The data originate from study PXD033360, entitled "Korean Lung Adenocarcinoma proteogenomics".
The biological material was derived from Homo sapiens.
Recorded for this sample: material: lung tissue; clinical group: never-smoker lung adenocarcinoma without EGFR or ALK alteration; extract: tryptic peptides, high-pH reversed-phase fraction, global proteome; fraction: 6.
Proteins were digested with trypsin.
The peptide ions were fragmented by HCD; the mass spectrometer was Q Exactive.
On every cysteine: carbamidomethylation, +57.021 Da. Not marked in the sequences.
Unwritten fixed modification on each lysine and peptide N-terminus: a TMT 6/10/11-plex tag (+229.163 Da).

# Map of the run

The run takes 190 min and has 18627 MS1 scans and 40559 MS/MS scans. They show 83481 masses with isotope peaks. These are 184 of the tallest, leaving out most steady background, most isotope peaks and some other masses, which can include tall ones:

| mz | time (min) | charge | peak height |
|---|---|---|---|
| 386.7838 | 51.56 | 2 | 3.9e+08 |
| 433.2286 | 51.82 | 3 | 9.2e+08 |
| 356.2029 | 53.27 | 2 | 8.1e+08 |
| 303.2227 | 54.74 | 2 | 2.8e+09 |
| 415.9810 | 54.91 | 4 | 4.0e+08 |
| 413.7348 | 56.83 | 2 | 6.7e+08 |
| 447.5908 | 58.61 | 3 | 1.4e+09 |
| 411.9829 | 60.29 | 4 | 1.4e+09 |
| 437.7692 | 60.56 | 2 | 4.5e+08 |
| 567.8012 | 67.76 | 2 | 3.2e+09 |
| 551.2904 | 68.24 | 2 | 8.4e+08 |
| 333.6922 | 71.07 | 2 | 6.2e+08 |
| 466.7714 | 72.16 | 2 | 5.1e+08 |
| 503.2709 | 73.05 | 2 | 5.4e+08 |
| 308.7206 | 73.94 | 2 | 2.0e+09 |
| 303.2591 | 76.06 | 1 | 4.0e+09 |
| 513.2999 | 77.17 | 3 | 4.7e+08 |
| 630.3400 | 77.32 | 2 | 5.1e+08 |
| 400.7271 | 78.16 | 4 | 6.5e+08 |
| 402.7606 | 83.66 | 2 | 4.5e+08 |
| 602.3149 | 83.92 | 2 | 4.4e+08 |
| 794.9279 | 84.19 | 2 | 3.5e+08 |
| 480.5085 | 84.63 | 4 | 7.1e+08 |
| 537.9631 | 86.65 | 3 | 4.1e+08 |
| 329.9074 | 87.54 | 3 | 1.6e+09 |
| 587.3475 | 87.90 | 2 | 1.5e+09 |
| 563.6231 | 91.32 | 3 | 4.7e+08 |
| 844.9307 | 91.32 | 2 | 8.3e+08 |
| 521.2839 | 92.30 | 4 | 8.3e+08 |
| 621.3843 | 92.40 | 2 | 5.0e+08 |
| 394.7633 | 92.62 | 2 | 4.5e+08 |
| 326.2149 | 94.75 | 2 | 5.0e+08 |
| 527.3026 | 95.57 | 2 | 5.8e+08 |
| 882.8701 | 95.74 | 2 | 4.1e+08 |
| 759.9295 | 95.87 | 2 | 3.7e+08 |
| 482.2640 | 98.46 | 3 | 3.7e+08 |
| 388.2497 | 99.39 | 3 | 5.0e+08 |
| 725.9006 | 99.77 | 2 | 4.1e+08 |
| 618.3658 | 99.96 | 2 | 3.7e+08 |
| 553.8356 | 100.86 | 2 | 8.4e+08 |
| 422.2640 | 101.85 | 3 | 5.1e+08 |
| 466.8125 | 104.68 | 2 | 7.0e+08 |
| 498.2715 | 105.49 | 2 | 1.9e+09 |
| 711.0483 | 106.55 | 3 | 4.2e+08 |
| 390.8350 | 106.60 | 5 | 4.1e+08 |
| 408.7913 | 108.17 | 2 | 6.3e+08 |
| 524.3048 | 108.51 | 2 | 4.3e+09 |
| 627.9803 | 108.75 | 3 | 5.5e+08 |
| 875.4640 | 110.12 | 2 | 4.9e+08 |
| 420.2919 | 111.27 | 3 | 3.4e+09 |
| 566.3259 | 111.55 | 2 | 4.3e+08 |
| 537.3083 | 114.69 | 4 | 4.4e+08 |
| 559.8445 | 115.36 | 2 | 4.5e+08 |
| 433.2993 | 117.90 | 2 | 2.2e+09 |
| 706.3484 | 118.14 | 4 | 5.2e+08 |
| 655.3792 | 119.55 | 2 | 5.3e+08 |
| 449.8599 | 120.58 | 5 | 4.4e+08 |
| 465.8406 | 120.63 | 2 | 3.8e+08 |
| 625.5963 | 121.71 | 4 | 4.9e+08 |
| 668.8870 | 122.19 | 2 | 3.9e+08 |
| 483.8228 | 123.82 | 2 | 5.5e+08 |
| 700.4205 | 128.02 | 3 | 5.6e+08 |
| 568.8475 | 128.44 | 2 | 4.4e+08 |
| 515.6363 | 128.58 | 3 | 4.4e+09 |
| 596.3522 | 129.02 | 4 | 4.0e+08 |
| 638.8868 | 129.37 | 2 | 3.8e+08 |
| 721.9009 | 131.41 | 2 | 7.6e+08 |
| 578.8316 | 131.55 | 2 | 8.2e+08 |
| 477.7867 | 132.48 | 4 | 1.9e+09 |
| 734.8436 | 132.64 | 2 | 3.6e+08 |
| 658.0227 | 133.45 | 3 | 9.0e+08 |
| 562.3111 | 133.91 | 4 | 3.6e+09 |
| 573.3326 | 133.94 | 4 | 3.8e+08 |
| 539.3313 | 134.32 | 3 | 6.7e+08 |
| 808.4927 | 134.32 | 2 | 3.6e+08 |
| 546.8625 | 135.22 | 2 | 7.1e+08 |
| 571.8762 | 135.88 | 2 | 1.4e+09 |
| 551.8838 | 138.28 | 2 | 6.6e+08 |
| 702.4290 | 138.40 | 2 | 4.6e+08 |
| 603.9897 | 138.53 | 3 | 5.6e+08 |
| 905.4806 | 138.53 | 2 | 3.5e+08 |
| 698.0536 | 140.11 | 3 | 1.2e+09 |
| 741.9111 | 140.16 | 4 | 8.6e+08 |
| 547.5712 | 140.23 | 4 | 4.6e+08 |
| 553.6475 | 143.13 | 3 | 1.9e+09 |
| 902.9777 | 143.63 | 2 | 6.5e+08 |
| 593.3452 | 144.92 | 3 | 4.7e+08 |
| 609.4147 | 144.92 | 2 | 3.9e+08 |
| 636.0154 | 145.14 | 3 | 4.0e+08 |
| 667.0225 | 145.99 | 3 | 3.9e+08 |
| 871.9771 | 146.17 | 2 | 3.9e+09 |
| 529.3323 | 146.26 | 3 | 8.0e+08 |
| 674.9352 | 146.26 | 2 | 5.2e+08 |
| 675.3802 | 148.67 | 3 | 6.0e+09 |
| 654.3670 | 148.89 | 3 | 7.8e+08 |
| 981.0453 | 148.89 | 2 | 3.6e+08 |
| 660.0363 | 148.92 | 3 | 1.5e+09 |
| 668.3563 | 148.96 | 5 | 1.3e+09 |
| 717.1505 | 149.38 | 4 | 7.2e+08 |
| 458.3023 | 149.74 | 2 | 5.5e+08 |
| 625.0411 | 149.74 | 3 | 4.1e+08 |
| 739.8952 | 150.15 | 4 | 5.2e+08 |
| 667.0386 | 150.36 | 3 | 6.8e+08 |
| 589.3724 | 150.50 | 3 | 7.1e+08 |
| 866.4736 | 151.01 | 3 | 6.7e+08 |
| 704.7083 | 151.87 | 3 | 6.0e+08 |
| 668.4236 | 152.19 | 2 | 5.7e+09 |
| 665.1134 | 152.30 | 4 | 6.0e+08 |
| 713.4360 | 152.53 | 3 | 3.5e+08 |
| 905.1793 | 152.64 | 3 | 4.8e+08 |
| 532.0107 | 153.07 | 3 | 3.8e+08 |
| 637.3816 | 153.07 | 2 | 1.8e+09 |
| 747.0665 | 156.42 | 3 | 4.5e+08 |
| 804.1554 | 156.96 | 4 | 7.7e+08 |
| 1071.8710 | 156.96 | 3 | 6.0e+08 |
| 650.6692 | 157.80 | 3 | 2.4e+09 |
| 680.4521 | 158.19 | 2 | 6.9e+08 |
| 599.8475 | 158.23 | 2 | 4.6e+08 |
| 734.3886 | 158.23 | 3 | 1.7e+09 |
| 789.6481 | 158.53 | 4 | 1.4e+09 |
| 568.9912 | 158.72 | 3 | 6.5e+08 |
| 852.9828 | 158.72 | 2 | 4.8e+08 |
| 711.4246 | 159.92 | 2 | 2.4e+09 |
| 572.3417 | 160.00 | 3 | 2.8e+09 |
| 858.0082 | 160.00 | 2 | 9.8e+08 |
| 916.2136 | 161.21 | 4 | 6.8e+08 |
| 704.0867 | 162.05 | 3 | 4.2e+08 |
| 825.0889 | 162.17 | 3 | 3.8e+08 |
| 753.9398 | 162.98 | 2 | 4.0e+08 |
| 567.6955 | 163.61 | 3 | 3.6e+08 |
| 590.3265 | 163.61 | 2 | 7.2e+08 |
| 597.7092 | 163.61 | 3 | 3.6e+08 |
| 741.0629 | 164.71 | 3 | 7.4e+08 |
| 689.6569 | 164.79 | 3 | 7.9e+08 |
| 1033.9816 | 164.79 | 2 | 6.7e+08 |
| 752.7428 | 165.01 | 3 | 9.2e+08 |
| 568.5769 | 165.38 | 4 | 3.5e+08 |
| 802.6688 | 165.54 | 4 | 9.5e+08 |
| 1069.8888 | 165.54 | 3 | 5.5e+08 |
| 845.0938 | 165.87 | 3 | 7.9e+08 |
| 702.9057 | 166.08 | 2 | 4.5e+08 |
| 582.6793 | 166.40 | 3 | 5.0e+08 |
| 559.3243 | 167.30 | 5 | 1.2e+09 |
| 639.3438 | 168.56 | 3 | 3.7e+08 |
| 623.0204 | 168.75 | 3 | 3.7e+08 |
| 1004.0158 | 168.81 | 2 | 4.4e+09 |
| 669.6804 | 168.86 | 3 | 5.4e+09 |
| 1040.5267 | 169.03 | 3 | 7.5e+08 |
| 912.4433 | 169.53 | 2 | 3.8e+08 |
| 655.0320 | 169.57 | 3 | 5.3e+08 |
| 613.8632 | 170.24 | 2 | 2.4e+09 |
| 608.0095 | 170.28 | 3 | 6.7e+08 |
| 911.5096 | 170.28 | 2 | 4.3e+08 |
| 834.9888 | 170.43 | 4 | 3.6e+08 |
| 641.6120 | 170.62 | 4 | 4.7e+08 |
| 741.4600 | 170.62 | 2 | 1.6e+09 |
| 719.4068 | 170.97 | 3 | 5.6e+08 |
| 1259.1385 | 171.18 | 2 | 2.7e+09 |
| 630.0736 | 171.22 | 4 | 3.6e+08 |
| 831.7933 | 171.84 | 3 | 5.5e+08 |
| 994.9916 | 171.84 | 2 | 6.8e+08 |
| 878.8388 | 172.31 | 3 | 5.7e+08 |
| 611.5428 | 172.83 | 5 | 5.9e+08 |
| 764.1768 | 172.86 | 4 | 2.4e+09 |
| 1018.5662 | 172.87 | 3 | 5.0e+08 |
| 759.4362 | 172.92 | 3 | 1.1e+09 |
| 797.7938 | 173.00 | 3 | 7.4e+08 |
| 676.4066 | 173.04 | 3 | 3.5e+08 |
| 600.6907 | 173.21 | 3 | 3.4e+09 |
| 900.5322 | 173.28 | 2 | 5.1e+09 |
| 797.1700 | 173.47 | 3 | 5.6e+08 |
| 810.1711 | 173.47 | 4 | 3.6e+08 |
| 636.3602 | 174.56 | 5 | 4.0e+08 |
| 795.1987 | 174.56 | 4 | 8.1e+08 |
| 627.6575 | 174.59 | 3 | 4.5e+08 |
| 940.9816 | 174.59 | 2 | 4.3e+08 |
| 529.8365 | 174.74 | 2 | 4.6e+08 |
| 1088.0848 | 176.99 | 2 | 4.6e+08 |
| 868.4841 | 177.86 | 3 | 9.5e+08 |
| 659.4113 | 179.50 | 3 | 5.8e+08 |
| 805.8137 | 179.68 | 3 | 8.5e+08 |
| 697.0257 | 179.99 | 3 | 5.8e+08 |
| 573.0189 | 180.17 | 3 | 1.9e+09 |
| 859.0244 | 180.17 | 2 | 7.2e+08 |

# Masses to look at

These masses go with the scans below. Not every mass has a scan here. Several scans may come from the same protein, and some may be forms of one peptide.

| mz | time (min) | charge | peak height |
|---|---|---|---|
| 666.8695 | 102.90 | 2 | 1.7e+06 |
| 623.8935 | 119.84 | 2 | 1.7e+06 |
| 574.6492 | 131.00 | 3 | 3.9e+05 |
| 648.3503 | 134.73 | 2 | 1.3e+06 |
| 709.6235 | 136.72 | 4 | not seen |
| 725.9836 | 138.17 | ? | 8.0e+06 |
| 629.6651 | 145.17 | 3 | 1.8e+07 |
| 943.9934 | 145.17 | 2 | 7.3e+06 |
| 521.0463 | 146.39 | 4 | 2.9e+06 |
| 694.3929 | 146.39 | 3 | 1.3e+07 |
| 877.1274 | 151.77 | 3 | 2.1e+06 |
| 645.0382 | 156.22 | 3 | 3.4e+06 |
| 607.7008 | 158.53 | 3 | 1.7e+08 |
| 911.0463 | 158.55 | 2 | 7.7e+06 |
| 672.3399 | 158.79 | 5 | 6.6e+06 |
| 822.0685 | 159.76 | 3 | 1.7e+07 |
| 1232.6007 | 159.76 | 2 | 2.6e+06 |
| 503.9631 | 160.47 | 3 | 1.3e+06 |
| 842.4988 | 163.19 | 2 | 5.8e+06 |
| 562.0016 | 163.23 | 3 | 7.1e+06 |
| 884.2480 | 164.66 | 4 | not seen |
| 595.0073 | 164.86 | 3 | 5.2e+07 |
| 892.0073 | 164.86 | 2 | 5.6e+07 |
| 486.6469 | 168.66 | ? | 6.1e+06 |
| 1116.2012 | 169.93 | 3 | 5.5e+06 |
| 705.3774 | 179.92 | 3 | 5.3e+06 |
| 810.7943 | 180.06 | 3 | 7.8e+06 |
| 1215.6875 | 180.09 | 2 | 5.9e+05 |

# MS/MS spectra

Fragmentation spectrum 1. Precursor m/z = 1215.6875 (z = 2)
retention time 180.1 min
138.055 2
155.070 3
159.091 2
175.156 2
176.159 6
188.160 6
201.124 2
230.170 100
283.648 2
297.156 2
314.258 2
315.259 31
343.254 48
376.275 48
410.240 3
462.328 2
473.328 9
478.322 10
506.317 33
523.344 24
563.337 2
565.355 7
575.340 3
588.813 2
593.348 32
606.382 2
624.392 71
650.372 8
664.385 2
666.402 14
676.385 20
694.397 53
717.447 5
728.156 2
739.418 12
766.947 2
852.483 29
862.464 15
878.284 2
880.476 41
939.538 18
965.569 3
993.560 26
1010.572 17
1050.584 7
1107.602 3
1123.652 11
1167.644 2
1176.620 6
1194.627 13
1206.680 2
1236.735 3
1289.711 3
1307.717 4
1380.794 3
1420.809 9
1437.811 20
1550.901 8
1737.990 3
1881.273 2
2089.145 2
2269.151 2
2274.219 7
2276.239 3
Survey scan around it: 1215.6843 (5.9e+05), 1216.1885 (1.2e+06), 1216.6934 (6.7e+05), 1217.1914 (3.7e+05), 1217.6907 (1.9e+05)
Leading candidate: LYSTWIGGSILASLDTFK
Assignment confidence: 0.99
Matched peaks: 159.091 (Imm-W), 201.124 (int SI), 230.170 (cleaved tag), 315.259 (a1), 343.254 (b1), 376.275 (y1), 478.322 (a2), 506.317 (b2), 523.344 (y2), 565.355 (a3), 575.340 (b3-H2O), 593.348 (b3), 606.382 (y3-H2O), 624.392 (y3), 666.402 (a4), 676.385 (b4-H2O), 694.397 (b4), 739.418 (y4), 766.947 (y13-H2O++), 852.483 (a5), 862.464 (b5-H2O), 880.476 (b5), 939.538 (y6), 965.569 (a6), 993.560 (b6), 1010.572 (y7), 1050.584 (b7), 1107.602 (b8), 1123.652 (y8), 1176.620 (b9-H2O), 1194.627 (b9), 1206.680 (prec-H2O++), 1236.735 (y9), 1289.711 (b10-H2O), 1307.717 (b10), 1380.794 (y11), 1420.809 (b11), 1437.811 (y12), 1550.901 (y13)

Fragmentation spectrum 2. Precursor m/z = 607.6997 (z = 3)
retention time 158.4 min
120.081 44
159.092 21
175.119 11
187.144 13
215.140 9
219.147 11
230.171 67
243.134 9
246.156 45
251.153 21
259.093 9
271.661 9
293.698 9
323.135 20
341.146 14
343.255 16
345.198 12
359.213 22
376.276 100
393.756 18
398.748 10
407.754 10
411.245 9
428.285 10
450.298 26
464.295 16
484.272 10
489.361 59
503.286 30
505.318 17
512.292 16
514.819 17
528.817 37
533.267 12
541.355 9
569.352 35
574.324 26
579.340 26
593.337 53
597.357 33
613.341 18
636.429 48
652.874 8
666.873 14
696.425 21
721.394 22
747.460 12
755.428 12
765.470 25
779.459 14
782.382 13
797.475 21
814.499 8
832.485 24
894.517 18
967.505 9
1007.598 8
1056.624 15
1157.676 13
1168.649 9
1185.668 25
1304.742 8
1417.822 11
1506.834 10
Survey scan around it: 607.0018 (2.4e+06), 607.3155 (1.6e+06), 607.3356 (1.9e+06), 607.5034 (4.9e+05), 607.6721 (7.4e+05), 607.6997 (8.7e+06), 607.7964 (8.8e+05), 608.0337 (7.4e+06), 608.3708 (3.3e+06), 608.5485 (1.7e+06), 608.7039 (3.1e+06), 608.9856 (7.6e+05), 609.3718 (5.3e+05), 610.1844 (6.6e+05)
Leading candidate: DRLVTLEEFLK
Assignment confidence: 0.99
Matched peaks: 120.081 (Imm-F), 187.144 (int TL-CO), 215.140 (int TL), 230.171 (cleaved tag), 243.134 (int LE), 251.153 (b2++), 259.093 (int EE), 345.198 (b1), 376.276 (y1), 398.748 (b5-H2O++), 407.754 (b5++), 464.295 (b6++), 484.272 (b2-NH3), 489.361 (y2), 528.817 (b7++), 593.337 (b8++), 597.357 (b3-NH3), 636.429 (y3), 666.873 (b9++), 696.425 (b4-NH3), 747.460 (y4-H2O), 765.470 (y4), 797.475 (b5-NH3), 814.499 (b5), 894.517 (y5), 1007.598 (y6), 1056.624 (b7), 1157.676 (a8), 1168.649 (b8-NH3), 1185.668 (b8)

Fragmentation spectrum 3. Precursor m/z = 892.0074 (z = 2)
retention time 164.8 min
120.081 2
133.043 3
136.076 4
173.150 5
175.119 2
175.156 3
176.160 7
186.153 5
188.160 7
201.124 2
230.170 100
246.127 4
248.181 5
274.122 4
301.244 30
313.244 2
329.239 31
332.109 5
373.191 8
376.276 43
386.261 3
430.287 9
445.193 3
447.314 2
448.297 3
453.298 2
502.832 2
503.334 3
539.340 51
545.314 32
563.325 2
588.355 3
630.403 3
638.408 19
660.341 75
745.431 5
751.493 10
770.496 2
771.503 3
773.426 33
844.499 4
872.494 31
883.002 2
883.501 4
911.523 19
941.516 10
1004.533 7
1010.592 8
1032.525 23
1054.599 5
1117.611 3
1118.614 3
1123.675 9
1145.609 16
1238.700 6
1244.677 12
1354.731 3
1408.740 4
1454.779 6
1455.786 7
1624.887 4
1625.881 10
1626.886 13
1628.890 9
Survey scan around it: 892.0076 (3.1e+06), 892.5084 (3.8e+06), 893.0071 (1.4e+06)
Leading candidate: VTDDLVCLVYK
Assignment confidence: 0.99
Matched peaks: 133.043 (Imm-C(cam)), 136.076 (Imm-Y), 230.170 (cleaved tag), 246.127 (int CL-CO), 274.122 (int CL), 301.244 (a1), 329.239 (b1), 332.109 (int TDD), 373.191 (int LVC), 376.276 (y1), 430.287 (b2), 445.193 (int TDDL), 539.340 (y2), 545.314 (b3), 638.408 (y3), 660.341 (b4), 745.431 (a5), 751.493 (y4), 773.426 (b5), 844.499 (a6), 872.494 (b6), 883.002 (prec-H2O++), 883.501 (prec-NH3++), 911.523 (y5), 1004.533 (a7), 1010.592 (y6), 1032.525 (b7), 1117.611 (a8), 1118.614 (a8 isotope), 1123.675 (y7), 1145.609 (b8), 1238.700 (y8), 1244.677 (b9), 1454.779 (y10), 1455.786 (y10 isotope)

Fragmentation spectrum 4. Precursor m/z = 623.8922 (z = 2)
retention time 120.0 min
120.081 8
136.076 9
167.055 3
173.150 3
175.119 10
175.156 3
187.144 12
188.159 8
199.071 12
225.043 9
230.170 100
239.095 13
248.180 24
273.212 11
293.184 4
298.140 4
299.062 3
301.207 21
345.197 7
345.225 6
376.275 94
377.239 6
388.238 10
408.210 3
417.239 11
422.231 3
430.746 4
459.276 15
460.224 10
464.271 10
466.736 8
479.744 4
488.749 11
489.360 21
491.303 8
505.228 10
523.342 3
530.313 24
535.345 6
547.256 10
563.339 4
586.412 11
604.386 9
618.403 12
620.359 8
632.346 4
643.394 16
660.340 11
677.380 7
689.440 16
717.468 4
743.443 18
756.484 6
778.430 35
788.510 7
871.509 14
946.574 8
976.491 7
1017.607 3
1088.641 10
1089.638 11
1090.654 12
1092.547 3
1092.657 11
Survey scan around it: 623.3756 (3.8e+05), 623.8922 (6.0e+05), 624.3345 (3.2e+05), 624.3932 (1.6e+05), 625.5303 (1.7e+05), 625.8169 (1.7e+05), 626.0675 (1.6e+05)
Leading candidate: ASAALLDK
Assignment confidence: 0.99
Matched peaks: 230.170 (cleaved tag), 273.212 (a1), 301.207 (b1), 376.275 (y1), 388.238 (b2), 459.276 (b3), 491.303 (y2), 530.313 (b4), 604.386 (y3), 643.394 (b5), 717.468 (y4), 756.484 (b6), 788.510 (y5), 871.509 (b7), 946.574 (y7)

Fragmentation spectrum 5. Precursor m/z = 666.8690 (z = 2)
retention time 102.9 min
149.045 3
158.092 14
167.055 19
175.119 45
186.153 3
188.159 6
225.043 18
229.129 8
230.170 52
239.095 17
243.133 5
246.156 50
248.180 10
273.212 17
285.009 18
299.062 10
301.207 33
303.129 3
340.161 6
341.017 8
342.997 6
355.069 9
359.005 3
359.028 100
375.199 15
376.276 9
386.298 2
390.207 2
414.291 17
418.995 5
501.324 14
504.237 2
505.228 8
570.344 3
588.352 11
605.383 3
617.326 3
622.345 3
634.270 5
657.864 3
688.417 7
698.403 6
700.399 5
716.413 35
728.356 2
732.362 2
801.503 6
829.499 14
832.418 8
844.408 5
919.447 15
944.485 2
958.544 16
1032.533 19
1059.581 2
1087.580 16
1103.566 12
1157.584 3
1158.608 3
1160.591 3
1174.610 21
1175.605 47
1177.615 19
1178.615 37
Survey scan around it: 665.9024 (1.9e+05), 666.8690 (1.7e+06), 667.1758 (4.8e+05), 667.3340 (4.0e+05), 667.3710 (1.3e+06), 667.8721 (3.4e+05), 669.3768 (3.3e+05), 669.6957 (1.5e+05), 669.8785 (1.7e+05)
Leading candidate: ALSSQLEEAR
Assignment confidence: 0.99
Matched peaks: 158.092 (y1-NH3), 175.119 (y1), 229.129 (y2-NH3), 230.170 (cleaved tag), 243.133 (int LE), 246.156 (y2), 273.212 (a1), 301.207 (b1), 303.129 (int SSQ), 375.199 (y3), 386.298 (a2), 414.291 (b2), 501.324 (b3), 504.237 (y4), 570.344 (b4-H2O), 588.352 (b4), 617.326 (y5), 657.864 (prec-H2O++), 688.417 (a5), 698.403 (b5-H2O), 716.413 (b5), 728.356 (y6-NH3), 801.503 (a6), 829.499 (b6), 832.418 (y7), 919.447 (y8), 958.544 (b7), 1032.533 (y9), 1059.581 (a8), 1087.580 (b8), 1158.608 (b9)

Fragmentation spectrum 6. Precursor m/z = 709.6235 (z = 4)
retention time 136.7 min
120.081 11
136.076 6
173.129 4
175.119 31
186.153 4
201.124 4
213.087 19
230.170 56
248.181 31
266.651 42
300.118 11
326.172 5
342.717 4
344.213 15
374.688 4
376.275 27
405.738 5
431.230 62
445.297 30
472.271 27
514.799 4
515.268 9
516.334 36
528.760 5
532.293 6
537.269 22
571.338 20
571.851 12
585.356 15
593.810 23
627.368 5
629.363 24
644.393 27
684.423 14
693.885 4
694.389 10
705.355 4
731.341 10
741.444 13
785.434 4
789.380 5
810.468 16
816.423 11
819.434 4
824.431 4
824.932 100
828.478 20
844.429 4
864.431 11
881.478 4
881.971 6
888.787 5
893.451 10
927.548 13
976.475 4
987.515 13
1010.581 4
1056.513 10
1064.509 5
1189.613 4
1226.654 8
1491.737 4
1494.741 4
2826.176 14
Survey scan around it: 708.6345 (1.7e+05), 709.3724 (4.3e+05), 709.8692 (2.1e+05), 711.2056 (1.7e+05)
Leading candidate: NQLAEKDEFDIPDLTDNSRR with an M+1 precursor
Assignment confidence: 0.99
Matched peaks: 120.081 (Imm-F), 175.119 (y1), 213.087 (int PD), 230.170 (cleaved tag), 266.651 (y4++), 326.172 (int DIP), 344.213 (b1), 374.688 (y6++), 431.230 (y7++), 472.271 (b2), 515.268 (y4-NH3), 528.760 (y9-NH3++), 532.293 (y4), 537.269 (y9++), 571.851 (b6++), 585.356 (b3), 593.810 (y10++), 629.363 (b7++), 693.885 (b8++), 694.389 (b8++ isotope), 731.341 (y6-NH3), 785.434 (b5), 789.380 (y13++), 816.423 (b10-NH3++), 824.932 (b10++), 844.429 (y7-NH3), 881.478 (b11++), 976.475 (y8), 987.515 (b13++), 1056.513 (y9-NH3)

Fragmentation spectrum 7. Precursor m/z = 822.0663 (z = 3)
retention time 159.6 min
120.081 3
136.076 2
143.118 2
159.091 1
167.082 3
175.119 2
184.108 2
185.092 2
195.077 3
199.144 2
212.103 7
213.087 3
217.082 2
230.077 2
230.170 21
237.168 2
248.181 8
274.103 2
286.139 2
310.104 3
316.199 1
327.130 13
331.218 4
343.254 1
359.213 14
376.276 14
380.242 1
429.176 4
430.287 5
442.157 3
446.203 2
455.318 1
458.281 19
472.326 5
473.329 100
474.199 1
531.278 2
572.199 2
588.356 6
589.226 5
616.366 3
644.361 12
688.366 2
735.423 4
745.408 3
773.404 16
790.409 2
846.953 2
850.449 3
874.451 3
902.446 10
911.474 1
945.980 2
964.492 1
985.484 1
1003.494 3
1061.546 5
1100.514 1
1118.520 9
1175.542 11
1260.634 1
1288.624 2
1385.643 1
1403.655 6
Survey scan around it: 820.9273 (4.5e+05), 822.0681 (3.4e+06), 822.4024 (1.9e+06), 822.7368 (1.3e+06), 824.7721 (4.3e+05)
Leading candidate: EVWEETDGLDPNDFDPK
Assignment confidence: 0.99
Matched peaks: 120.081 (Imm-F), 159.091 (Imm-W), 184.108 (int PN-CO), 185.092 (int DP-CO), 212.103 (int PN), 213.087 (int DP), 217.082 (int TD), 230.077 (int ND), 230.170 (cleaved tag), 237.168 (y2++), 274.103 (int TDG), 286.139 (int DGL), 327.130 (int DPN), 331.218 (a1), 359.213 (b1), 376.276 (y1), 430.287 (a2), 442.157 (int DPND), 455.318 (y2-H2O), 458.281 (b2), 473.329 (y2), 474.199 (int PNDF), 531.278 (y7++), 588.356 (y3), 589.226 (int PNDFD), 616.366 (a3), 644.361 (b3), 735.423 (y4), 745.408 (a4), 773.404 (b4), 850.449 (y5), 874.451 (a5), 902.446 (b5), 964.492 (y6), 985.484 (b6-H2O), 1003.494 (b6), 1061.546 (y7), 1100.514 (b7-H2O), 1118.520 (b7), 1175.542 (b8), 1260.634 (a9), 1288.624 (b9), 1385.643 (b10-H2O), 1403.655 (b10)

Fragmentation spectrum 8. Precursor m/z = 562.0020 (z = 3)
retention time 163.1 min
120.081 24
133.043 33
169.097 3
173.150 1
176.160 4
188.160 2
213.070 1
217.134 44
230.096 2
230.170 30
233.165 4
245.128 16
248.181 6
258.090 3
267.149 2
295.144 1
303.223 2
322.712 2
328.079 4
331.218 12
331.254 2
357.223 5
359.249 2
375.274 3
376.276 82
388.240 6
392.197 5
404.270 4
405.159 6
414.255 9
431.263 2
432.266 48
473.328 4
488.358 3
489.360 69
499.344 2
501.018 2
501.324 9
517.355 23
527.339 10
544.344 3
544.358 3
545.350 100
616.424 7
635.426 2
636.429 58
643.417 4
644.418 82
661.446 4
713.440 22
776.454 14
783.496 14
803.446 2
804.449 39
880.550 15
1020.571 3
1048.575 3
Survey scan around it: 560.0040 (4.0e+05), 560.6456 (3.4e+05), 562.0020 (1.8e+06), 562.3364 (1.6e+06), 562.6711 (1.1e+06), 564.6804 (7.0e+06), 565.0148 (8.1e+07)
Leading candidate: TTIVCPFFIK
Assignment confidence: 0.99
Matched peaks: 120.081 (Imm-F), 133.043 (Imm-C(cam)), 217.134 (int PF-CO), 230.096 (int CP-CO), 230.170 (cleaved tag), 245.128 (int PF), 258.090 (int CP), 267.149 (int FF-CO), 295.144 (int FF), 303.223 (a1), 331.218 (b1), 359.249 (y1-NH3), 376.276 (y1), 392.197 (int PFF), 404.270 (a2), 405.159 (int CPF), 414.255 (b2-H2O), 432.266 (b2), 489.360 (y2), 517.355 (a3), 527.339 (b3-H2O), 545.350 (b3), 616.424 (a4), 636.429 (y3), 644.418 (b4), 776.454 (a5), 783.496 (y4), 804.449 (b5), 880.550 (y5), 1020.571 (a7), 1048.575 (b7)

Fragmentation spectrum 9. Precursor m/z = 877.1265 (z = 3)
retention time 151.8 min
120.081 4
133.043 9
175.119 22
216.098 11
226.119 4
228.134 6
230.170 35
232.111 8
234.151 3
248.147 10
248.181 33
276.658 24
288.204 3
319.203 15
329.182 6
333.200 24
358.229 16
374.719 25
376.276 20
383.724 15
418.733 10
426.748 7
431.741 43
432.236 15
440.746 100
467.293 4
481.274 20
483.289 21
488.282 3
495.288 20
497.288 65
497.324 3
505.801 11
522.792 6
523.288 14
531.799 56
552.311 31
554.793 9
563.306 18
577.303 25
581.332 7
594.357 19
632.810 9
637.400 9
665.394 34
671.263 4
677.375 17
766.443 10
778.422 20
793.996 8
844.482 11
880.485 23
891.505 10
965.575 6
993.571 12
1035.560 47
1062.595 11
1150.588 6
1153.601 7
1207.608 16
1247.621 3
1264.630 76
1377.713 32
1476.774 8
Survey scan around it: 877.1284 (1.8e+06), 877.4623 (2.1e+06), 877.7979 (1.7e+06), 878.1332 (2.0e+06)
Leading candidate: QHGITNLCVIGGDGSLTGANIFR
Assignment confidence: 0.99
Matched peaks: 120.081 (Imm-F), 133.043 (Imm-C(cam)), 175.119 (y1), 216.098 (int TN), 228.134 (int NL), 230.170 (cleaved tag), 248.147 (b2++), 276.658 (b3++), 329.182 (int ITN), 333.200 (b4++), 358.229 (b1), 374.719 (b5-H2O++), 383.724 (b5++), 431.741 (b6-H2O++), 432.236 (b6-NH3++), 440.746 (b6++), 467.293 (a2), 488.282 (b7-H2O++), 495.288 (b2), 497.288 (b7++), 552.311 (b3), 577.303 (b8++), 637.400 (a4), 665.394 (b4), 677.375 (y6), 766.443 (b5), 778.422 (y7), 880.485 (b6), 891.505 (y8), 965.575 (a7), 993.571 (b7), 1035.560 (y10), 1150.588 (y11), 1153.601 (b8), 1207.608 (y12), 1264.630 (y13), 1377.713 (y14), 1476.774 (y15)

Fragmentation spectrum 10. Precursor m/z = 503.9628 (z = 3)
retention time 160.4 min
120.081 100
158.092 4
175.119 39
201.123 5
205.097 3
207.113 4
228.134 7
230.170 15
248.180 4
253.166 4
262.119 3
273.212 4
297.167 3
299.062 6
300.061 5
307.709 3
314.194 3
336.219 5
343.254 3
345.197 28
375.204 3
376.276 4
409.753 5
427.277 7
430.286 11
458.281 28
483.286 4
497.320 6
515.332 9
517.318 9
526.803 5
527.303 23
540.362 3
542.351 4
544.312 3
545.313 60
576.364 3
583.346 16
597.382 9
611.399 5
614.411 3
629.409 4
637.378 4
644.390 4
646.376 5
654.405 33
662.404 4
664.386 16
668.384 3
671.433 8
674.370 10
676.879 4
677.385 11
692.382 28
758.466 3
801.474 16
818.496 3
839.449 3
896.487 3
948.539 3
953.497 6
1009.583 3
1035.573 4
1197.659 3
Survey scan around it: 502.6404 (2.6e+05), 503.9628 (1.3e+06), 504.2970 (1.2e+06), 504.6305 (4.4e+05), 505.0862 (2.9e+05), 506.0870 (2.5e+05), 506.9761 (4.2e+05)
Leading candidate: DLSFFGGLLRR
Assignment confidence: 0.99
Matched peaks: 120.081 (Imm-F), 158.092 (y1-NH3), 175.119 (y1), 201.123 (int LS), 205.097 (int FG), 228.134 (int GGL), 230.170 (cleaved tag), 262.119 (int FGG), 307.709 (y5++), 314.194 (y2-NH3), 336.219 (y6++), 345.197 (b1), 375.204 (int FGGL), 409.753 (y7++), 427.277 (y3-NH3), 430.286 (a2), 458.281 (b2), 483.286 (y8++), 517.318 (a3), 526.803 (y9++), 527.303 (b3-H2O), 540.362 (y4-NH3), 545.313 (b3), 583.346 (y10++), 597.382 (y5-NH3), 614.411 (y5), 654.405 (y6-NH3), 664.386 (a4), 668.384 (b10++), 671.433 (y6), 674.370 (b4-H2O), 692.382 (b4), 801.474 (y7-NH3), 818.496 (y7), 839.449 (b5), 948.539 (y8-NH3), 953.497 (b7), 1035.573 (y9-NH3)

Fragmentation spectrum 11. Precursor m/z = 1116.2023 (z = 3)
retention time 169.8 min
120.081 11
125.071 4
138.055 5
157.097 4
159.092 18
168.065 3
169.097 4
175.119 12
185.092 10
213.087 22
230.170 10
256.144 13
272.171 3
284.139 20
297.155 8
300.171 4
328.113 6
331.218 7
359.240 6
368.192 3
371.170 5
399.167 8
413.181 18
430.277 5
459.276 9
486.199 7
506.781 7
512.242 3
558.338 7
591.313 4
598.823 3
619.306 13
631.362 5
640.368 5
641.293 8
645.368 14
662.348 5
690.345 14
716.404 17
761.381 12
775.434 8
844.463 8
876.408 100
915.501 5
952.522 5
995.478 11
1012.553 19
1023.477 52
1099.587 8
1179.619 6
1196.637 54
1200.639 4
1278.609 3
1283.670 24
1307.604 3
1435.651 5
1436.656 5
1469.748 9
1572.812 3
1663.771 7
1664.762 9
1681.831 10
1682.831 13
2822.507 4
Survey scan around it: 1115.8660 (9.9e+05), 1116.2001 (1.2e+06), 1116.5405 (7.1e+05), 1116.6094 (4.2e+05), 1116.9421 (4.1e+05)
Leading candidate: TQCAADFPWELDPDWSPSPAQASGAAALR with an M+2 precursor
Assignment confidence: 0.99
Matched peaks: 120.081 (Imm-F), 157.097 (int SP-CO), 159.092 (Imm-W), 169.097 (int PA), 175.119 (y1), 185.092 (int SP), 213.087 (int DP), 230.170 (cleaved tag), 256.144 (int PW-CO), 284.139 (int PW), 297.155 (int PAQ), 328.113 (int DPD), 331.218 (b1), 359.240 (y3), 368.192 (int PAQA), 371.170 (int WSP), 399.167 (int PDW), 413.181 (int PWE), 430.277 (y4), 459.276 (b2), 486.199 (int PDWS), 506.781 (y11++), 512.242 (int PAQASG), 558.338 (y6), 591.313 (a3), 598.823 (y13++), 619.306 (b3), 641.293 (int PWELD), 645.368 (y7), 662.348 (a4), 690.345 (b4), 716.404 (y8), 761.381 (b5), 844.463 (y9), 876.408 (b6), 915.501 (y10), 995.478 (a7), 1012.553 (y11), 1023.477 (b7), 1099.587 (y12), 1179.619 (y13-NH3), 1196.637 (y13), 1283.670 (y14), 1435.651 (b10), 1436.656 (b10 isotope), 1469.748 (y15), 1663.771 (b12), 1664.762 (b12 isotope), 1681.831 (y17), 1682.831 (y17 isotope)

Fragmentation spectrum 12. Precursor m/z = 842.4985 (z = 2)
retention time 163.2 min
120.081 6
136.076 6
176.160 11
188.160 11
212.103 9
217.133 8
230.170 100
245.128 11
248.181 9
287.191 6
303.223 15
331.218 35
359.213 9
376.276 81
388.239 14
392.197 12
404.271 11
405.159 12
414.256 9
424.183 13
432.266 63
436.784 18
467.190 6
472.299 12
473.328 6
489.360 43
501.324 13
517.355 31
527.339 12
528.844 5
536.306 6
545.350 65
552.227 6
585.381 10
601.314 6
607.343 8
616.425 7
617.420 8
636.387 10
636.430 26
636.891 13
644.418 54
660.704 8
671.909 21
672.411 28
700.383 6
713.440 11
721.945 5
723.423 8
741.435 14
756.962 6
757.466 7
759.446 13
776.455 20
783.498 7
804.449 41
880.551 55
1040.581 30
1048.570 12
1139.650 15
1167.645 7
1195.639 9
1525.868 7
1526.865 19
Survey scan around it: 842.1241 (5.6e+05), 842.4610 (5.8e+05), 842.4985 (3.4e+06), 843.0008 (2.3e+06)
The same neutral mass as scan 8, in a different charge state and at about the same time. Recurring here: scan 8's b4, b5, b7, y1, y2, y3, y4 and y5.
Leading candidate: TTIVCPFFIK
Assignment confidence: 0.99
Matched peaks: 120.081 (Imm-F), 217.133 (int PF-CO), 230.170 (cleaved tag), 245.128 (int PF), 303.223 (a1), 331.218 (b1), 376.276 (y1), 392.197 (int PFF), 404.271 (a2), 405.159 (int CPF), 414.256 (b2-H2O), 432.266 (b2), 489.360 (y2), 517.355 (a3), 527.339 (b3-H2O), 545.350 (b3), 552.227 (int CPFF), 616.425 (a4), 636.430 (y3), 644.418 (b4), 776.455 (a5), 783.498 (y4), 804.449 (b5), 880.551 (y5), 1040.581 (y6), 1048.570 (b7), 1139.650 (y7), 1167.645 (a8), 1195.639 (b8)

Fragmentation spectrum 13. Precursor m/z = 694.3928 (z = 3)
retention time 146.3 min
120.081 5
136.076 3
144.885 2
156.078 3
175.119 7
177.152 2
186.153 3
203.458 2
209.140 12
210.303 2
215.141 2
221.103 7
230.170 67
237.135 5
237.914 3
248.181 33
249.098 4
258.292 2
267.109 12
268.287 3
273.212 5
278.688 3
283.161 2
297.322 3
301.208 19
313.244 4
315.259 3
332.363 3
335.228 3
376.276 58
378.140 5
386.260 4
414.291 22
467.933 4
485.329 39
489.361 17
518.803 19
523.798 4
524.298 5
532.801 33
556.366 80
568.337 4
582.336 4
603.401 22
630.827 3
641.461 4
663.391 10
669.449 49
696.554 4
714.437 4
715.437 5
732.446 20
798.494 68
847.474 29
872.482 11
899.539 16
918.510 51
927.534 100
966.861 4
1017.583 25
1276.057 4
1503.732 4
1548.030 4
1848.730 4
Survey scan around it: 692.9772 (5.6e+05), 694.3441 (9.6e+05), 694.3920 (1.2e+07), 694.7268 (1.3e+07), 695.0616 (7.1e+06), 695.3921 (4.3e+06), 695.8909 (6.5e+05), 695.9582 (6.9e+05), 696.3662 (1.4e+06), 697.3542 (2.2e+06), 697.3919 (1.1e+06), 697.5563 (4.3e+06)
Leading candidate: ALAALEEHVADENLK
Assignment confidence: 0.99
Matched peaks: 209.140 (int HV-CO), 230.170 (cleaved tag), 237.135 (int HV), 249.098 (int EH-H2O), 267.109 (int EH), 273.212 (a1), 301.208 (b1), 376.276 (y1), 414.291 (b2), 485.329 (b3), 489.361 (y2), 523.798 (b8-H2O++), 524.298 (b8-H2O++ isotope), 532.801 (b8++), 556.366 (b4), 582.336 (b9++), 603.401 (y3), 669.449 (b5), 714.437 (y4-H2O), 732.446 (y4), 798.494 (b6), 847.474 (y5), 899.539 (a7), 918.510 (y6), 927.534 (b7), 1017.583 (y7)

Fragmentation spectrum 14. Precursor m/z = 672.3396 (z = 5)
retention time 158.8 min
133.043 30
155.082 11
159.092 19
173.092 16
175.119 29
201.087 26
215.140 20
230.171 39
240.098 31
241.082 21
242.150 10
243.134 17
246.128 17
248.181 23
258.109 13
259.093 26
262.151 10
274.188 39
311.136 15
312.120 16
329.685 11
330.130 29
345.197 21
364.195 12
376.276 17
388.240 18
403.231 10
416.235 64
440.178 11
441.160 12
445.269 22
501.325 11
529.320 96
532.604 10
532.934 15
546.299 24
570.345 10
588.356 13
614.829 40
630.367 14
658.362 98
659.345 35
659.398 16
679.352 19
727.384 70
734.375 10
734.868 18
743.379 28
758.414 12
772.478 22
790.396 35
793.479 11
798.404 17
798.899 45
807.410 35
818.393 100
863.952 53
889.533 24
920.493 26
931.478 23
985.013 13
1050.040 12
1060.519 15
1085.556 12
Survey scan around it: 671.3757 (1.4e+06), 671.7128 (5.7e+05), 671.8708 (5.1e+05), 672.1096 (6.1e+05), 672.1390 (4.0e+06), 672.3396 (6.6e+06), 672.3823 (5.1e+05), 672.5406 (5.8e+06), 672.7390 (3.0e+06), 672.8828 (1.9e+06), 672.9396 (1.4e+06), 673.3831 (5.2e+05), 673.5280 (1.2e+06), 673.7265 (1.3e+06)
Leading candidate: DALECLEQAEEIIQQEHSDKEEVR with an M+1 precursor
Assignment confidence: 0.99
Matched peaks: 133.043 (Imm-C(cam)), 173.092 (int AE-CO), 175.119 (y1), 201.087 (int AE), 215.140 (int LE-CO), 230.171 (cleaved tag), 240.098 (int EQ-H2O), 241.082 (int EE-H2O), 242.150 (int IQ), 243.134 (int LE), 258.109 (int EQ), 259.093 (int EE), 274.188 (y2), 312.120 (int AEE-H2O), 330.130 (int AEE), 345.197 (b1), 388.240 (a2), 403.231 (y3), 416.235 (b2), 445.269 (y5++), 501.325 (a3), 529.320 (b3), 546.299 (y7++), 614.829 (y8++), 630.367 (a4), 658.362 (b4), 679.352 (y9++), 734.375 (y10-H2O++), 734.868 (y10-NH3++), 743.379 (y10++), 790.396 (a5), 798.404 (y11-H2O++), 798.899 (y11-NH3++), 807.410 (y11++), 818.393 (b5), 863.952 (y12++), 889.533 (y5), 920.493 (y13++), 931.478 (b6), 985.013 (y14++), 1060.519 (b7)

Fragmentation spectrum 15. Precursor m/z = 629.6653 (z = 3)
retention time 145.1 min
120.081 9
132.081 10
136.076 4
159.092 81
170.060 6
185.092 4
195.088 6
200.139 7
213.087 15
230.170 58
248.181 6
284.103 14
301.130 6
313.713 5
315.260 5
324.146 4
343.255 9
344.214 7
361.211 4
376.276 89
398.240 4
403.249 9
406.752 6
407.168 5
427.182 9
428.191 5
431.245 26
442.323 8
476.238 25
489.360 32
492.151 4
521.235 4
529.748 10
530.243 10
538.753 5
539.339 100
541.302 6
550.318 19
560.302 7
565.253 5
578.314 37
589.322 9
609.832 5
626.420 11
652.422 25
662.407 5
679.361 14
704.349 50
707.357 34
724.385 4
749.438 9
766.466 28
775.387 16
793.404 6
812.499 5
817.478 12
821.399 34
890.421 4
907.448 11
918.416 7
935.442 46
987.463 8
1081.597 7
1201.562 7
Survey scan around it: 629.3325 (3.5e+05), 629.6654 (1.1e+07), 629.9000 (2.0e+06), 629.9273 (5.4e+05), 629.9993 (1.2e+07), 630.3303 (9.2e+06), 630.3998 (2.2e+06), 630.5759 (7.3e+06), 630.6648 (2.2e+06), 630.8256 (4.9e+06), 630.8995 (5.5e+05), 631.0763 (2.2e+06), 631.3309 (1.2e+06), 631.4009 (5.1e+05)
Leading candidate: GGSFENNWNIYK
Assignment confidence: 0.99
Matched peaks: 120.081 (Imm-F), 136.076 (Imm-Y), 159.092 (Imm-W), 230.170 (cleaved tag), 301.130 (int NW), 344.214 (b2), 376.276 (y1), 403.249 (a3), 431.245 (b3), 539.339 (y2), 550.318 (a4), 560.302 (b4-H2O), 578.314 (b4), 652.422 (y3), 679.361 (a5), 707.357 (b5), 749.438 (y4-NH3), 766.466 (y4), 793.404 (a6), 821.399 (b6), 907.448 (a7), 918.416 (b7-NH3), 935.442 (b7)

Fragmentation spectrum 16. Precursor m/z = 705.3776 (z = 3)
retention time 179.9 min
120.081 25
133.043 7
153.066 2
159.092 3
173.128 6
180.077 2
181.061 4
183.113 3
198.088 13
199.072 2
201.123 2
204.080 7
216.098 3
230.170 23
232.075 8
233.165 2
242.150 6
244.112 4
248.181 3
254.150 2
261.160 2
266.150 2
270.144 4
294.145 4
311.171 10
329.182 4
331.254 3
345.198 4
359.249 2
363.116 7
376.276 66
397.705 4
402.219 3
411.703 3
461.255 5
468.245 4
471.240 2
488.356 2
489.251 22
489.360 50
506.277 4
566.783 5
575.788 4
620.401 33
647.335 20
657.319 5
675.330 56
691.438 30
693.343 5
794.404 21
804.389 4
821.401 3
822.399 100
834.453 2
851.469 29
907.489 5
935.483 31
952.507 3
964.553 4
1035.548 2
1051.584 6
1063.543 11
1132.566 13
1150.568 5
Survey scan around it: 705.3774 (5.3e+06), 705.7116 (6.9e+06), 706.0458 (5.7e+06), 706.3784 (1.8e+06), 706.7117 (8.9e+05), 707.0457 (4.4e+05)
Leading candidate: DGSWFIQSLCAMLK
Assignment confidence: 0.99
Matched peaks: 120.081 (Imm-F), 133.043 (Imm-C(cam)), 159.092 (Imm-W), 173.128 (int SL-CO), 183.113 (int SL-H2O), 198.088 (int QS-H2O), 201.123 (int SL), 204.080 (int CA-CO), 216.098 (int QS), 230.170 (cleaved tag), 232.075 (int CA), 233.165 (int FI-CO), 242.150 (int IQ), 261.160 (int FI), 311.171 (int IQS-H2O), 329.182 (int IQS), 345.198 (b1), 359.249 (y1-NH3), 363.116 (int CAM), 376.276 (y1), 402.219 (b2), 461.255 (a3), 471.240 (b3-H2O), 489.251 (b3), 489.360 (y2), 620.401 (y3), 647.335 (a4), 657.319 (b4-H2O), 675.330 (b4), 691.438 (y4), 794.404 (a5), 804.389 (b5-H2O), 822.399 (b5), 851.469 (y5), 907.489 (a6), 935.483 (b6), 964.553 (y6), 1035.548 (a7), 1051.584 (y7), 1063.543 (b7), 1132.566 (b8-H2O), 1150.568 (b8)

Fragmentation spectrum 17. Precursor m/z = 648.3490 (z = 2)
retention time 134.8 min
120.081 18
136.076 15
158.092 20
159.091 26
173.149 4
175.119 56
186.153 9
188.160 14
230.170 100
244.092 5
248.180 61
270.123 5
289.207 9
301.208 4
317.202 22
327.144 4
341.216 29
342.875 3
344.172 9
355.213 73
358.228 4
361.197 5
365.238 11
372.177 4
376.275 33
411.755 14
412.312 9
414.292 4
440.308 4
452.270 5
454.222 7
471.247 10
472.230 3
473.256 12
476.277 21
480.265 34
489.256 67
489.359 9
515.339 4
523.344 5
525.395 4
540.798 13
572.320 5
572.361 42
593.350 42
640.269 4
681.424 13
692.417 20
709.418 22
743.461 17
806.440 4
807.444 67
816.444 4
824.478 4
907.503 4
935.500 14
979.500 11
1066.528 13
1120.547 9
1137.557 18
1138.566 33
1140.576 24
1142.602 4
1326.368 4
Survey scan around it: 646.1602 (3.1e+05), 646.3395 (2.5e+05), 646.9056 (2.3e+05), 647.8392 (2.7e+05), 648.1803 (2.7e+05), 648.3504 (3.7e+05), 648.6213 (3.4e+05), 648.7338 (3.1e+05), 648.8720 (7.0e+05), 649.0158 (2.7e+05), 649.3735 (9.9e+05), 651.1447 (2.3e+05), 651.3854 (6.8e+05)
Leading candidate: SYLVDQWR
Assignment confidence: 0.99
Matched peaks: 136.076 (Imm-Y), 158.092 (y1-NH3), 159.091 (Imm-W), 175.119 (y1), 230.170 (cleaved tag), 289.207 (a1), 317.202 (b1), 344.172 (y2-NH3), 361.197 (y2), 452.270 (a2), 471.247 (y3-H2O), 472.230 (y3-NH3), 480.265 (b2), 489.256 (y3), 593.350 (b3), 692.417 (b4), 807.444 (b5), 816.444 (y6), 907.503 (a6), 935.500 (b6), 979.500 (y7)

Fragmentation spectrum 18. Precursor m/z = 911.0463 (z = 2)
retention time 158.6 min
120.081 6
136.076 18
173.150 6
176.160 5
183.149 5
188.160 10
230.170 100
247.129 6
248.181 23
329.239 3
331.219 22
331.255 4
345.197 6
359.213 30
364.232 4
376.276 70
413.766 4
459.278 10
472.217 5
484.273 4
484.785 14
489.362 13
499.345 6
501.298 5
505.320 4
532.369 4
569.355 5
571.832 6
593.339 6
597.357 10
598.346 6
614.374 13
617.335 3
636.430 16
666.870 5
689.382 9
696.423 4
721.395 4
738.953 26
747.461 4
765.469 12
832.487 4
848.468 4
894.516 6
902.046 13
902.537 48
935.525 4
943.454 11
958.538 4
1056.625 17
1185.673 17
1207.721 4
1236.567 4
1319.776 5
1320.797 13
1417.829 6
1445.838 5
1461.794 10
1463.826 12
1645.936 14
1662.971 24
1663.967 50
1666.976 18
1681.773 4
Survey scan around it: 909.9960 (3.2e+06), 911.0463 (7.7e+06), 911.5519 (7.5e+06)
The same neutral mass as scan 2, at another charge and at about the same time. Shared peaks include scan 2's b8, b8++, b9++, y1, y2, y3, y4 and y5.
Leading candidate: DRLVTLEEFLK
Assignment confidence: 0.99
Matched peaks: 120.081 (Imm-F), 230.170 (cleaved tag), 345.197 (b1), 376.276 (y1), 484.273 (b2-NH3), 489.362 (y2), 501.298 (b2), 593.339 (b8++), 597.357 (b3-NH3), 614.374 (b3), 636.430 (y3), 666.870 (b9++), 696.423 (b4-NH3), 738.953 (y10++), 747.461 (y4-H2O), 765.469 (y4), 894.516 (y5), 902.046 (prec-H2O++), 902.537 (prec-NH3++), 1056.625 (b7), 1185.673 (b8), 1207.721 (y8), 1320.797 (y9), 1417.829 (a10), 1445.838 (b10)

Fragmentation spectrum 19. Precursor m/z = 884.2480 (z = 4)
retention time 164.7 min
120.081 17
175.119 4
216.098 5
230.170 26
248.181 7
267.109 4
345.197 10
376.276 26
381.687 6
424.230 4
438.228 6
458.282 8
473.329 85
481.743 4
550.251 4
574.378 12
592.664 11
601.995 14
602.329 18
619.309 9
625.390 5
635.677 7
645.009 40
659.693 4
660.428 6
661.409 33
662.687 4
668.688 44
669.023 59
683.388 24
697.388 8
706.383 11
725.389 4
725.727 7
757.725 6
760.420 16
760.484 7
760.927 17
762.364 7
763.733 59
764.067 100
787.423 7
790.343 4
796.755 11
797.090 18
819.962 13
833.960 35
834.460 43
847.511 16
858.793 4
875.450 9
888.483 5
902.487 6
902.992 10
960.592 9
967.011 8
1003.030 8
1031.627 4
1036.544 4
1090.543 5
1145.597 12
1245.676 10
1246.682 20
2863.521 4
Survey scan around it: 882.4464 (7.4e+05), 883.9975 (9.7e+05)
Leading candidate: DLPVALREGANPGFHEAIGDVLALSVSTPK with an M+2 precursor
Assignment confidence: 0.99
Matched peaks: 120.081 (Imm-F), 230.170 (cleaved tag), 267.109 (int HE), 345.197 (b1), 376.276 (y1), 458.282 (b2), 473.329 (y2), 574.378 (y3), 601.995 (b15+++), 602.329 (b15+++ isotope), 645.009 (b16+++), 661.409 (y4), 668.688 (b17+++), 669.023 (b17+++ isotope), 683.388 (b11++), 706.383 (b18+++), 725.389 (b19+++), 725.727 (b19+++ isotope), 760.420 (b13++), 760.484 (y5), 760.927 (b13++ isotope), 763.733 (b20+++), 764.067 (b20+++ isotope), 796.755 (b21+++), 797.090 (b21+++ isotope), 833.960 (b14++), 834.460 (b14++ isotope), 847.511 (y6), 902.487 (b15++), 902.992 (b15++ isotope), 960.592 (y7), 967.011 (b16++), 1031.627 (y8)

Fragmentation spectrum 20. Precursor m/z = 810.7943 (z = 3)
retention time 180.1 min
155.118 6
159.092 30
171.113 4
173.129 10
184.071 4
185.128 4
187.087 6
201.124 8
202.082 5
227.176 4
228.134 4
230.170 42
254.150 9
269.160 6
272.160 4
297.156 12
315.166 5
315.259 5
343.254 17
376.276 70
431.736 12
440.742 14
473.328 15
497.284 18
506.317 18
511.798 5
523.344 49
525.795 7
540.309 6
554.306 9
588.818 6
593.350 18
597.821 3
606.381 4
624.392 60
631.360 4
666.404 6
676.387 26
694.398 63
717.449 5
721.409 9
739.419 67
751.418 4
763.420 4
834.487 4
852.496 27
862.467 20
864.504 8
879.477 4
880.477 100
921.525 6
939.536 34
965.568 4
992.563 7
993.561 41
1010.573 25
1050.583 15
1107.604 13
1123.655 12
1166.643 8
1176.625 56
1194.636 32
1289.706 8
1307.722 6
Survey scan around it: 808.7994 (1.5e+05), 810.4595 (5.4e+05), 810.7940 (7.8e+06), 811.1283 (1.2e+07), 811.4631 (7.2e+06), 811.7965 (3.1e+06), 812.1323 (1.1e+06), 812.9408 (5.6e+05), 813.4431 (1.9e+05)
Same neutral mass as scan 1, in a different charge state and at about the same time. Shared peaks include that scan's b10, y1, y2, y3, y4, y6, y7 and y8.
Leading candidate: LYSTWIGGSILASLDTFK
Assignment confidence: 0.99
Matched peaks: 159.092 (Imm-W), 171.113 (int IG), 173.129 (int SI-CO), 184.071 (int GGS-H2O), 185.128 (int LA), 201.124 (int SI), 202.082 (int GGS), 227.176 (int IL), 228.134 (int IGG), 230.170 (cleaved tag), 254.150 (int LAS-H2O), 272.160 (int LAS), 315.166 (int IGGS), 315.259 (a1), 343.254 (b1), 376.276 (y1), 506.317 (b2), 523.344 (y2), 593.350 (b3), 606.381 (y3-H2O), 624.392 (y3), 666.404 (a4), 676.387 (b4-H2O), 694.398 (b4), 721.409 (y4-H2O), 739.419 (y4), 834.487 (y5-H2O), 852.496 (y5), 862.467 (b5-H2O), 880.477 (b5), 921.525 (y6-H2O), 939.536 (y6), 965.568 (a6), 992.563 (y7-H2O), 993.561 (b6), 1010.573 (y7), 1050.583 (b7), 1107.604 (b8), 1123.655 (y8), 1166.643 (a9), 1176.625 (b9-H2O), 1194.636 (b9), 1289.706 (b10-H2O), 1307.722 (b10)

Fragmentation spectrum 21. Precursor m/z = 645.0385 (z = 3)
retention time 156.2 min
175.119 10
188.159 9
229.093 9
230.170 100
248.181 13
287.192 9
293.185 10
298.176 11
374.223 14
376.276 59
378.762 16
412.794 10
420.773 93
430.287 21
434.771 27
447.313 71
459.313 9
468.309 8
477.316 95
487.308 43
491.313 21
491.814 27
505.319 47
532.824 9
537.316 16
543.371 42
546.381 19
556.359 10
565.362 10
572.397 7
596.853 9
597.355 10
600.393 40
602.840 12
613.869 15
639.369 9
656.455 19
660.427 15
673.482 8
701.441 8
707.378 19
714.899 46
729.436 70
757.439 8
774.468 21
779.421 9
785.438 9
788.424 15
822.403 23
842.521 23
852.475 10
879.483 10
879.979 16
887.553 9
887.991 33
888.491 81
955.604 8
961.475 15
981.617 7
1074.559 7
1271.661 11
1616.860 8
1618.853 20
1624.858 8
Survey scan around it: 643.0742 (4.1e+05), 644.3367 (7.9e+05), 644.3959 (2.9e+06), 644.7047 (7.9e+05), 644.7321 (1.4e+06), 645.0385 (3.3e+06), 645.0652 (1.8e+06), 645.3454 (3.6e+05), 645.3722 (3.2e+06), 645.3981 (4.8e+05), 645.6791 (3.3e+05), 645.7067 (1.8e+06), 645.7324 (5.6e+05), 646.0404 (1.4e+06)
Leading candidate: GSLLELLRDSDEK
Assignment confidence: 0.99
Matched peaks: 230.170 (cleaved tag), 287.192 (b1), 374.223 (b2), 376.276 (y1), 459.313 (a3), 487.308 (b3), 505.319 (y2), 556.359 (b8++), 572.397 (a4), 600.393 (b4), 602.840 (y8++), 613.869 (b9++), 639.369 (prec-NH3+++), 701.441 (a5), 707.378 (y4), 714.899 (b11++), 729.436 (b5), 779.421 (b12++), 822.403 (y5), 842.521 (b6), 955.604 (b7), 961.475 (y6-NH3), 1074.559 (y7-NH3)

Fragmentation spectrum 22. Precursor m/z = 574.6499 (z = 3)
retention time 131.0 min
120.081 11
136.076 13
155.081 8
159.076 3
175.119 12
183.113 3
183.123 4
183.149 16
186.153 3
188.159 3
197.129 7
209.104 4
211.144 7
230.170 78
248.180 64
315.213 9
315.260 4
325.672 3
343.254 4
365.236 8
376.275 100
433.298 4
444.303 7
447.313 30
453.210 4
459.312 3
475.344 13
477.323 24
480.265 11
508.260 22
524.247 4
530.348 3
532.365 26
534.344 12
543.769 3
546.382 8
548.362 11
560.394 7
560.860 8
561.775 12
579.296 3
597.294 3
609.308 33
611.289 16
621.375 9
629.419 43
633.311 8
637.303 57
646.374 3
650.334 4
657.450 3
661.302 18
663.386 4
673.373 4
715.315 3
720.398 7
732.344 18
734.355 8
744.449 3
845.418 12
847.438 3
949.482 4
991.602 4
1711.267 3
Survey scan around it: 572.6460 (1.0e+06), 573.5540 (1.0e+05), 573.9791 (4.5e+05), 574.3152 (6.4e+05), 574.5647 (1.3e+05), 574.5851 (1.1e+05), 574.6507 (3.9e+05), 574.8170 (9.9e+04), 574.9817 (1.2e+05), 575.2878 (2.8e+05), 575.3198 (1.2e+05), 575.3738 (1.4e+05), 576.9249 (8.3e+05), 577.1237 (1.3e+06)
Leading candidate: not identified

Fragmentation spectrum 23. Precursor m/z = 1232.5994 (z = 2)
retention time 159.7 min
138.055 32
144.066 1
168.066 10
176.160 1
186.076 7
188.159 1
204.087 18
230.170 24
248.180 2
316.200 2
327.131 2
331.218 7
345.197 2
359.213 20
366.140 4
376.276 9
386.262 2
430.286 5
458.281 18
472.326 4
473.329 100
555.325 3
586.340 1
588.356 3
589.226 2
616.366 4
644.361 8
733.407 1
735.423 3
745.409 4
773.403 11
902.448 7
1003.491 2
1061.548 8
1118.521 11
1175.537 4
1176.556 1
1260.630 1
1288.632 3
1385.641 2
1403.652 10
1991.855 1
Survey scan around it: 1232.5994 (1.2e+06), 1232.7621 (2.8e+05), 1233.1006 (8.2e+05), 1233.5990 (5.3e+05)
The same neutral mass as scan 7, at another charge and at about the same time. Shared peaks include that scan's b8, b9, b10, y1, y2, y3, y4 and y7.
Leading candidate: EVWEETDGLDPNDFDPK
Assignment confidence: 0.99
Matched peaks: 230.170 (cleaved tag), 327.131 (int DPN), 331.218 (a1), 359.213 (b1), 376.276 (y1), 430.286 (a2), 458.281 (b2), 473.329 (y2), 588.356 (y3), 589.226 (int PNDFD), 616.366 (a3), 644.361 (b3), 735.423 (y4), 745.409 (a4), 773.403 (b4), 902.448 (b5), 1003.491 (b6), 1061.548 (y7), 1118.521 (b7), 1175.537 (b8), 1260.630 (a9), 1288.632 (b9), 1385.641 (b10-H2O), 1403.652 (b10), 1991.855 (b15)

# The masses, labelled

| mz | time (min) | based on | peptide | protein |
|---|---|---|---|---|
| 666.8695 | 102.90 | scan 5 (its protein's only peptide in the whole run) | ALSSQLEEAR | CDC42BPG (rests on one peptide) |
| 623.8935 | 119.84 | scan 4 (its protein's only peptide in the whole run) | ASAALLDK | IMP3 (rests on one peptide) |
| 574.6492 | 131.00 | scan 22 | not assigned | - |
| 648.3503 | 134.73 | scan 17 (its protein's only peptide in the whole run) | SYLVDQWR | ACE (rests on one peptide) |
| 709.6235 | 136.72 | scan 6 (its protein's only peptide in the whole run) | NQLAEKDEFDIPDLTDNSRR with an M+1 precursor | CDC42BPG (rests on one peptide) |
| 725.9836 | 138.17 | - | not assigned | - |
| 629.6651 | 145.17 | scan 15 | GGSFENNWNIYK | PFKL |
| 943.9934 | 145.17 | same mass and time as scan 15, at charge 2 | GGSFENNWNIYK | PFKL |
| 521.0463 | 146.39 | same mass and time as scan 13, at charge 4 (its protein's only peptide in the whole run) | ALAALEEHVADENLK | OXLD1 (rests on one peptide) |
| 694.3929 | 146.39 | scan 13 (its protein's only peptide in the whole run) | ALAALEEHVADENLK | OXLD1 (rests on one peptide) |
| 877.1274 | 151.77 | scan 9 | QHGITNLCVIGGDGSLTGANIFR | PFKL |
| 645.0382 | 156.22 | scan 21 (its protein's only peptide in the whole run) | GSLLELLRDSDEK | PTK6 (rests on one peptide) |
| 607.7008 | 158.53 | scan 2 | DRLVTLEEFLK | NUCB2 |
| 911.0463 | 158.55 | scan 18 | DRLVTLEEFLK | NUCB2 |
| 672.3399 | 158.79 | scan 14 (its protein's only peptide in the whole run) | DALECLEQAEEIIQQEHSDKEEVR with an M+1 precursor | IFIT5 (rests on one peptide) |
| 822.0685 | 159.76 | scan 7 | EVWEETDGLDPNDFDPK | NUCB2 |
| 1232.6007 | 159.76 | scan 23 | EVWEETDGLDPNDFDPK | NUCB2 |
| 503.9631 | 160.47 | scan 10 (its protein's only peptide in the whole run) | DLSFFGGLLRR | P3H1 (rests on one peptide) |
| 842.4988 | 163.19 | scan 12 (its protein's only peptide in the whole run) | TTIVCPFFIK | SDR16C5 (rests on one peptide) |
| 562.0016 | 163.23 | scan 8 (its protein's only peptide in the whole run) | TTIVCPFFIK | SDR16C5 (rests on one peptide) |
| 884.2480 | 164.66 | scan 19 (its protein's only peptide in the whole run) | DLPVALREGANPGFHEAIGDVLALSVSTPK with an M+2 precursor | ACE (rests on one peptide) |
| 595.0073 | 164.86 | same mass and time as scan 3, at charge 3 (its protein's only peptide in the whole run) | VTDDLVCLVYK | SRP9 (rests on one peptide) |
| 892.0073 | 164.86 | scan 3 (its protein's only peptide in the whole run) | VTDDLVCLVYK | SRP9 (rests on one peptide) |
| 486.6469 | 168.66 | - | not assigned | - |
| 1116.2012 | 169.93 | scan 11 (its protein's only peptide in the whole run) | TQCAADFPWELDPDWSPSPAQASGAAALR with an M+2 precursor | P3H1 (rests on one peptide) |
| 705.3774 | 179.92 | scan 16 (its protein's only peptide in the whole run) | DGSWFIQSLCAMLK | CASP3 (rests on one peptide) |
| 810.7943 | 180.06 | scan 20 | LYSTWIGGSILASLDTFK | ACTR1B (or a close relative) |
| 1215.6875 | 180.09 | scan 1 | LYSTWIGGSILASLDTFK | ACTR1B (or a close relative) |

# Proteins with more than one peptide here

- Scans 2, 7, 18 and 23: 2 peptides of Nucleobindin-2 (NUCB2, P80303). These scans cover residues 231-247 and 310-320 of its 420 residues.
- Scans 5 and 6: 2 peptides of Serine/threonine-protein kinase MRCK gamma (CDC42BPG, Q6DT37). These scans cover residues 542-551 and 1380-1399 of its 1551 residues.
- Scans 9 and 15: 2 peptides of ATP-dependent 6-phosphofructokinase, liver type (PFKL, P17858). These scans cover residues 107-129 and 375-386 of its 780 residues.
- Scans 10 and 11: 2 peptides of Prolyl 3-hydroxylase 1 (P3H1, Q32P28). These scans cover residues 77-116 of its 736 residues.
- Scans 17 and 19: 2 peptides of Angiotensin-converting enzyme (ACE, P12821). These scans cover residues 1001-1030 and 1066-1073 of its 1306 residues.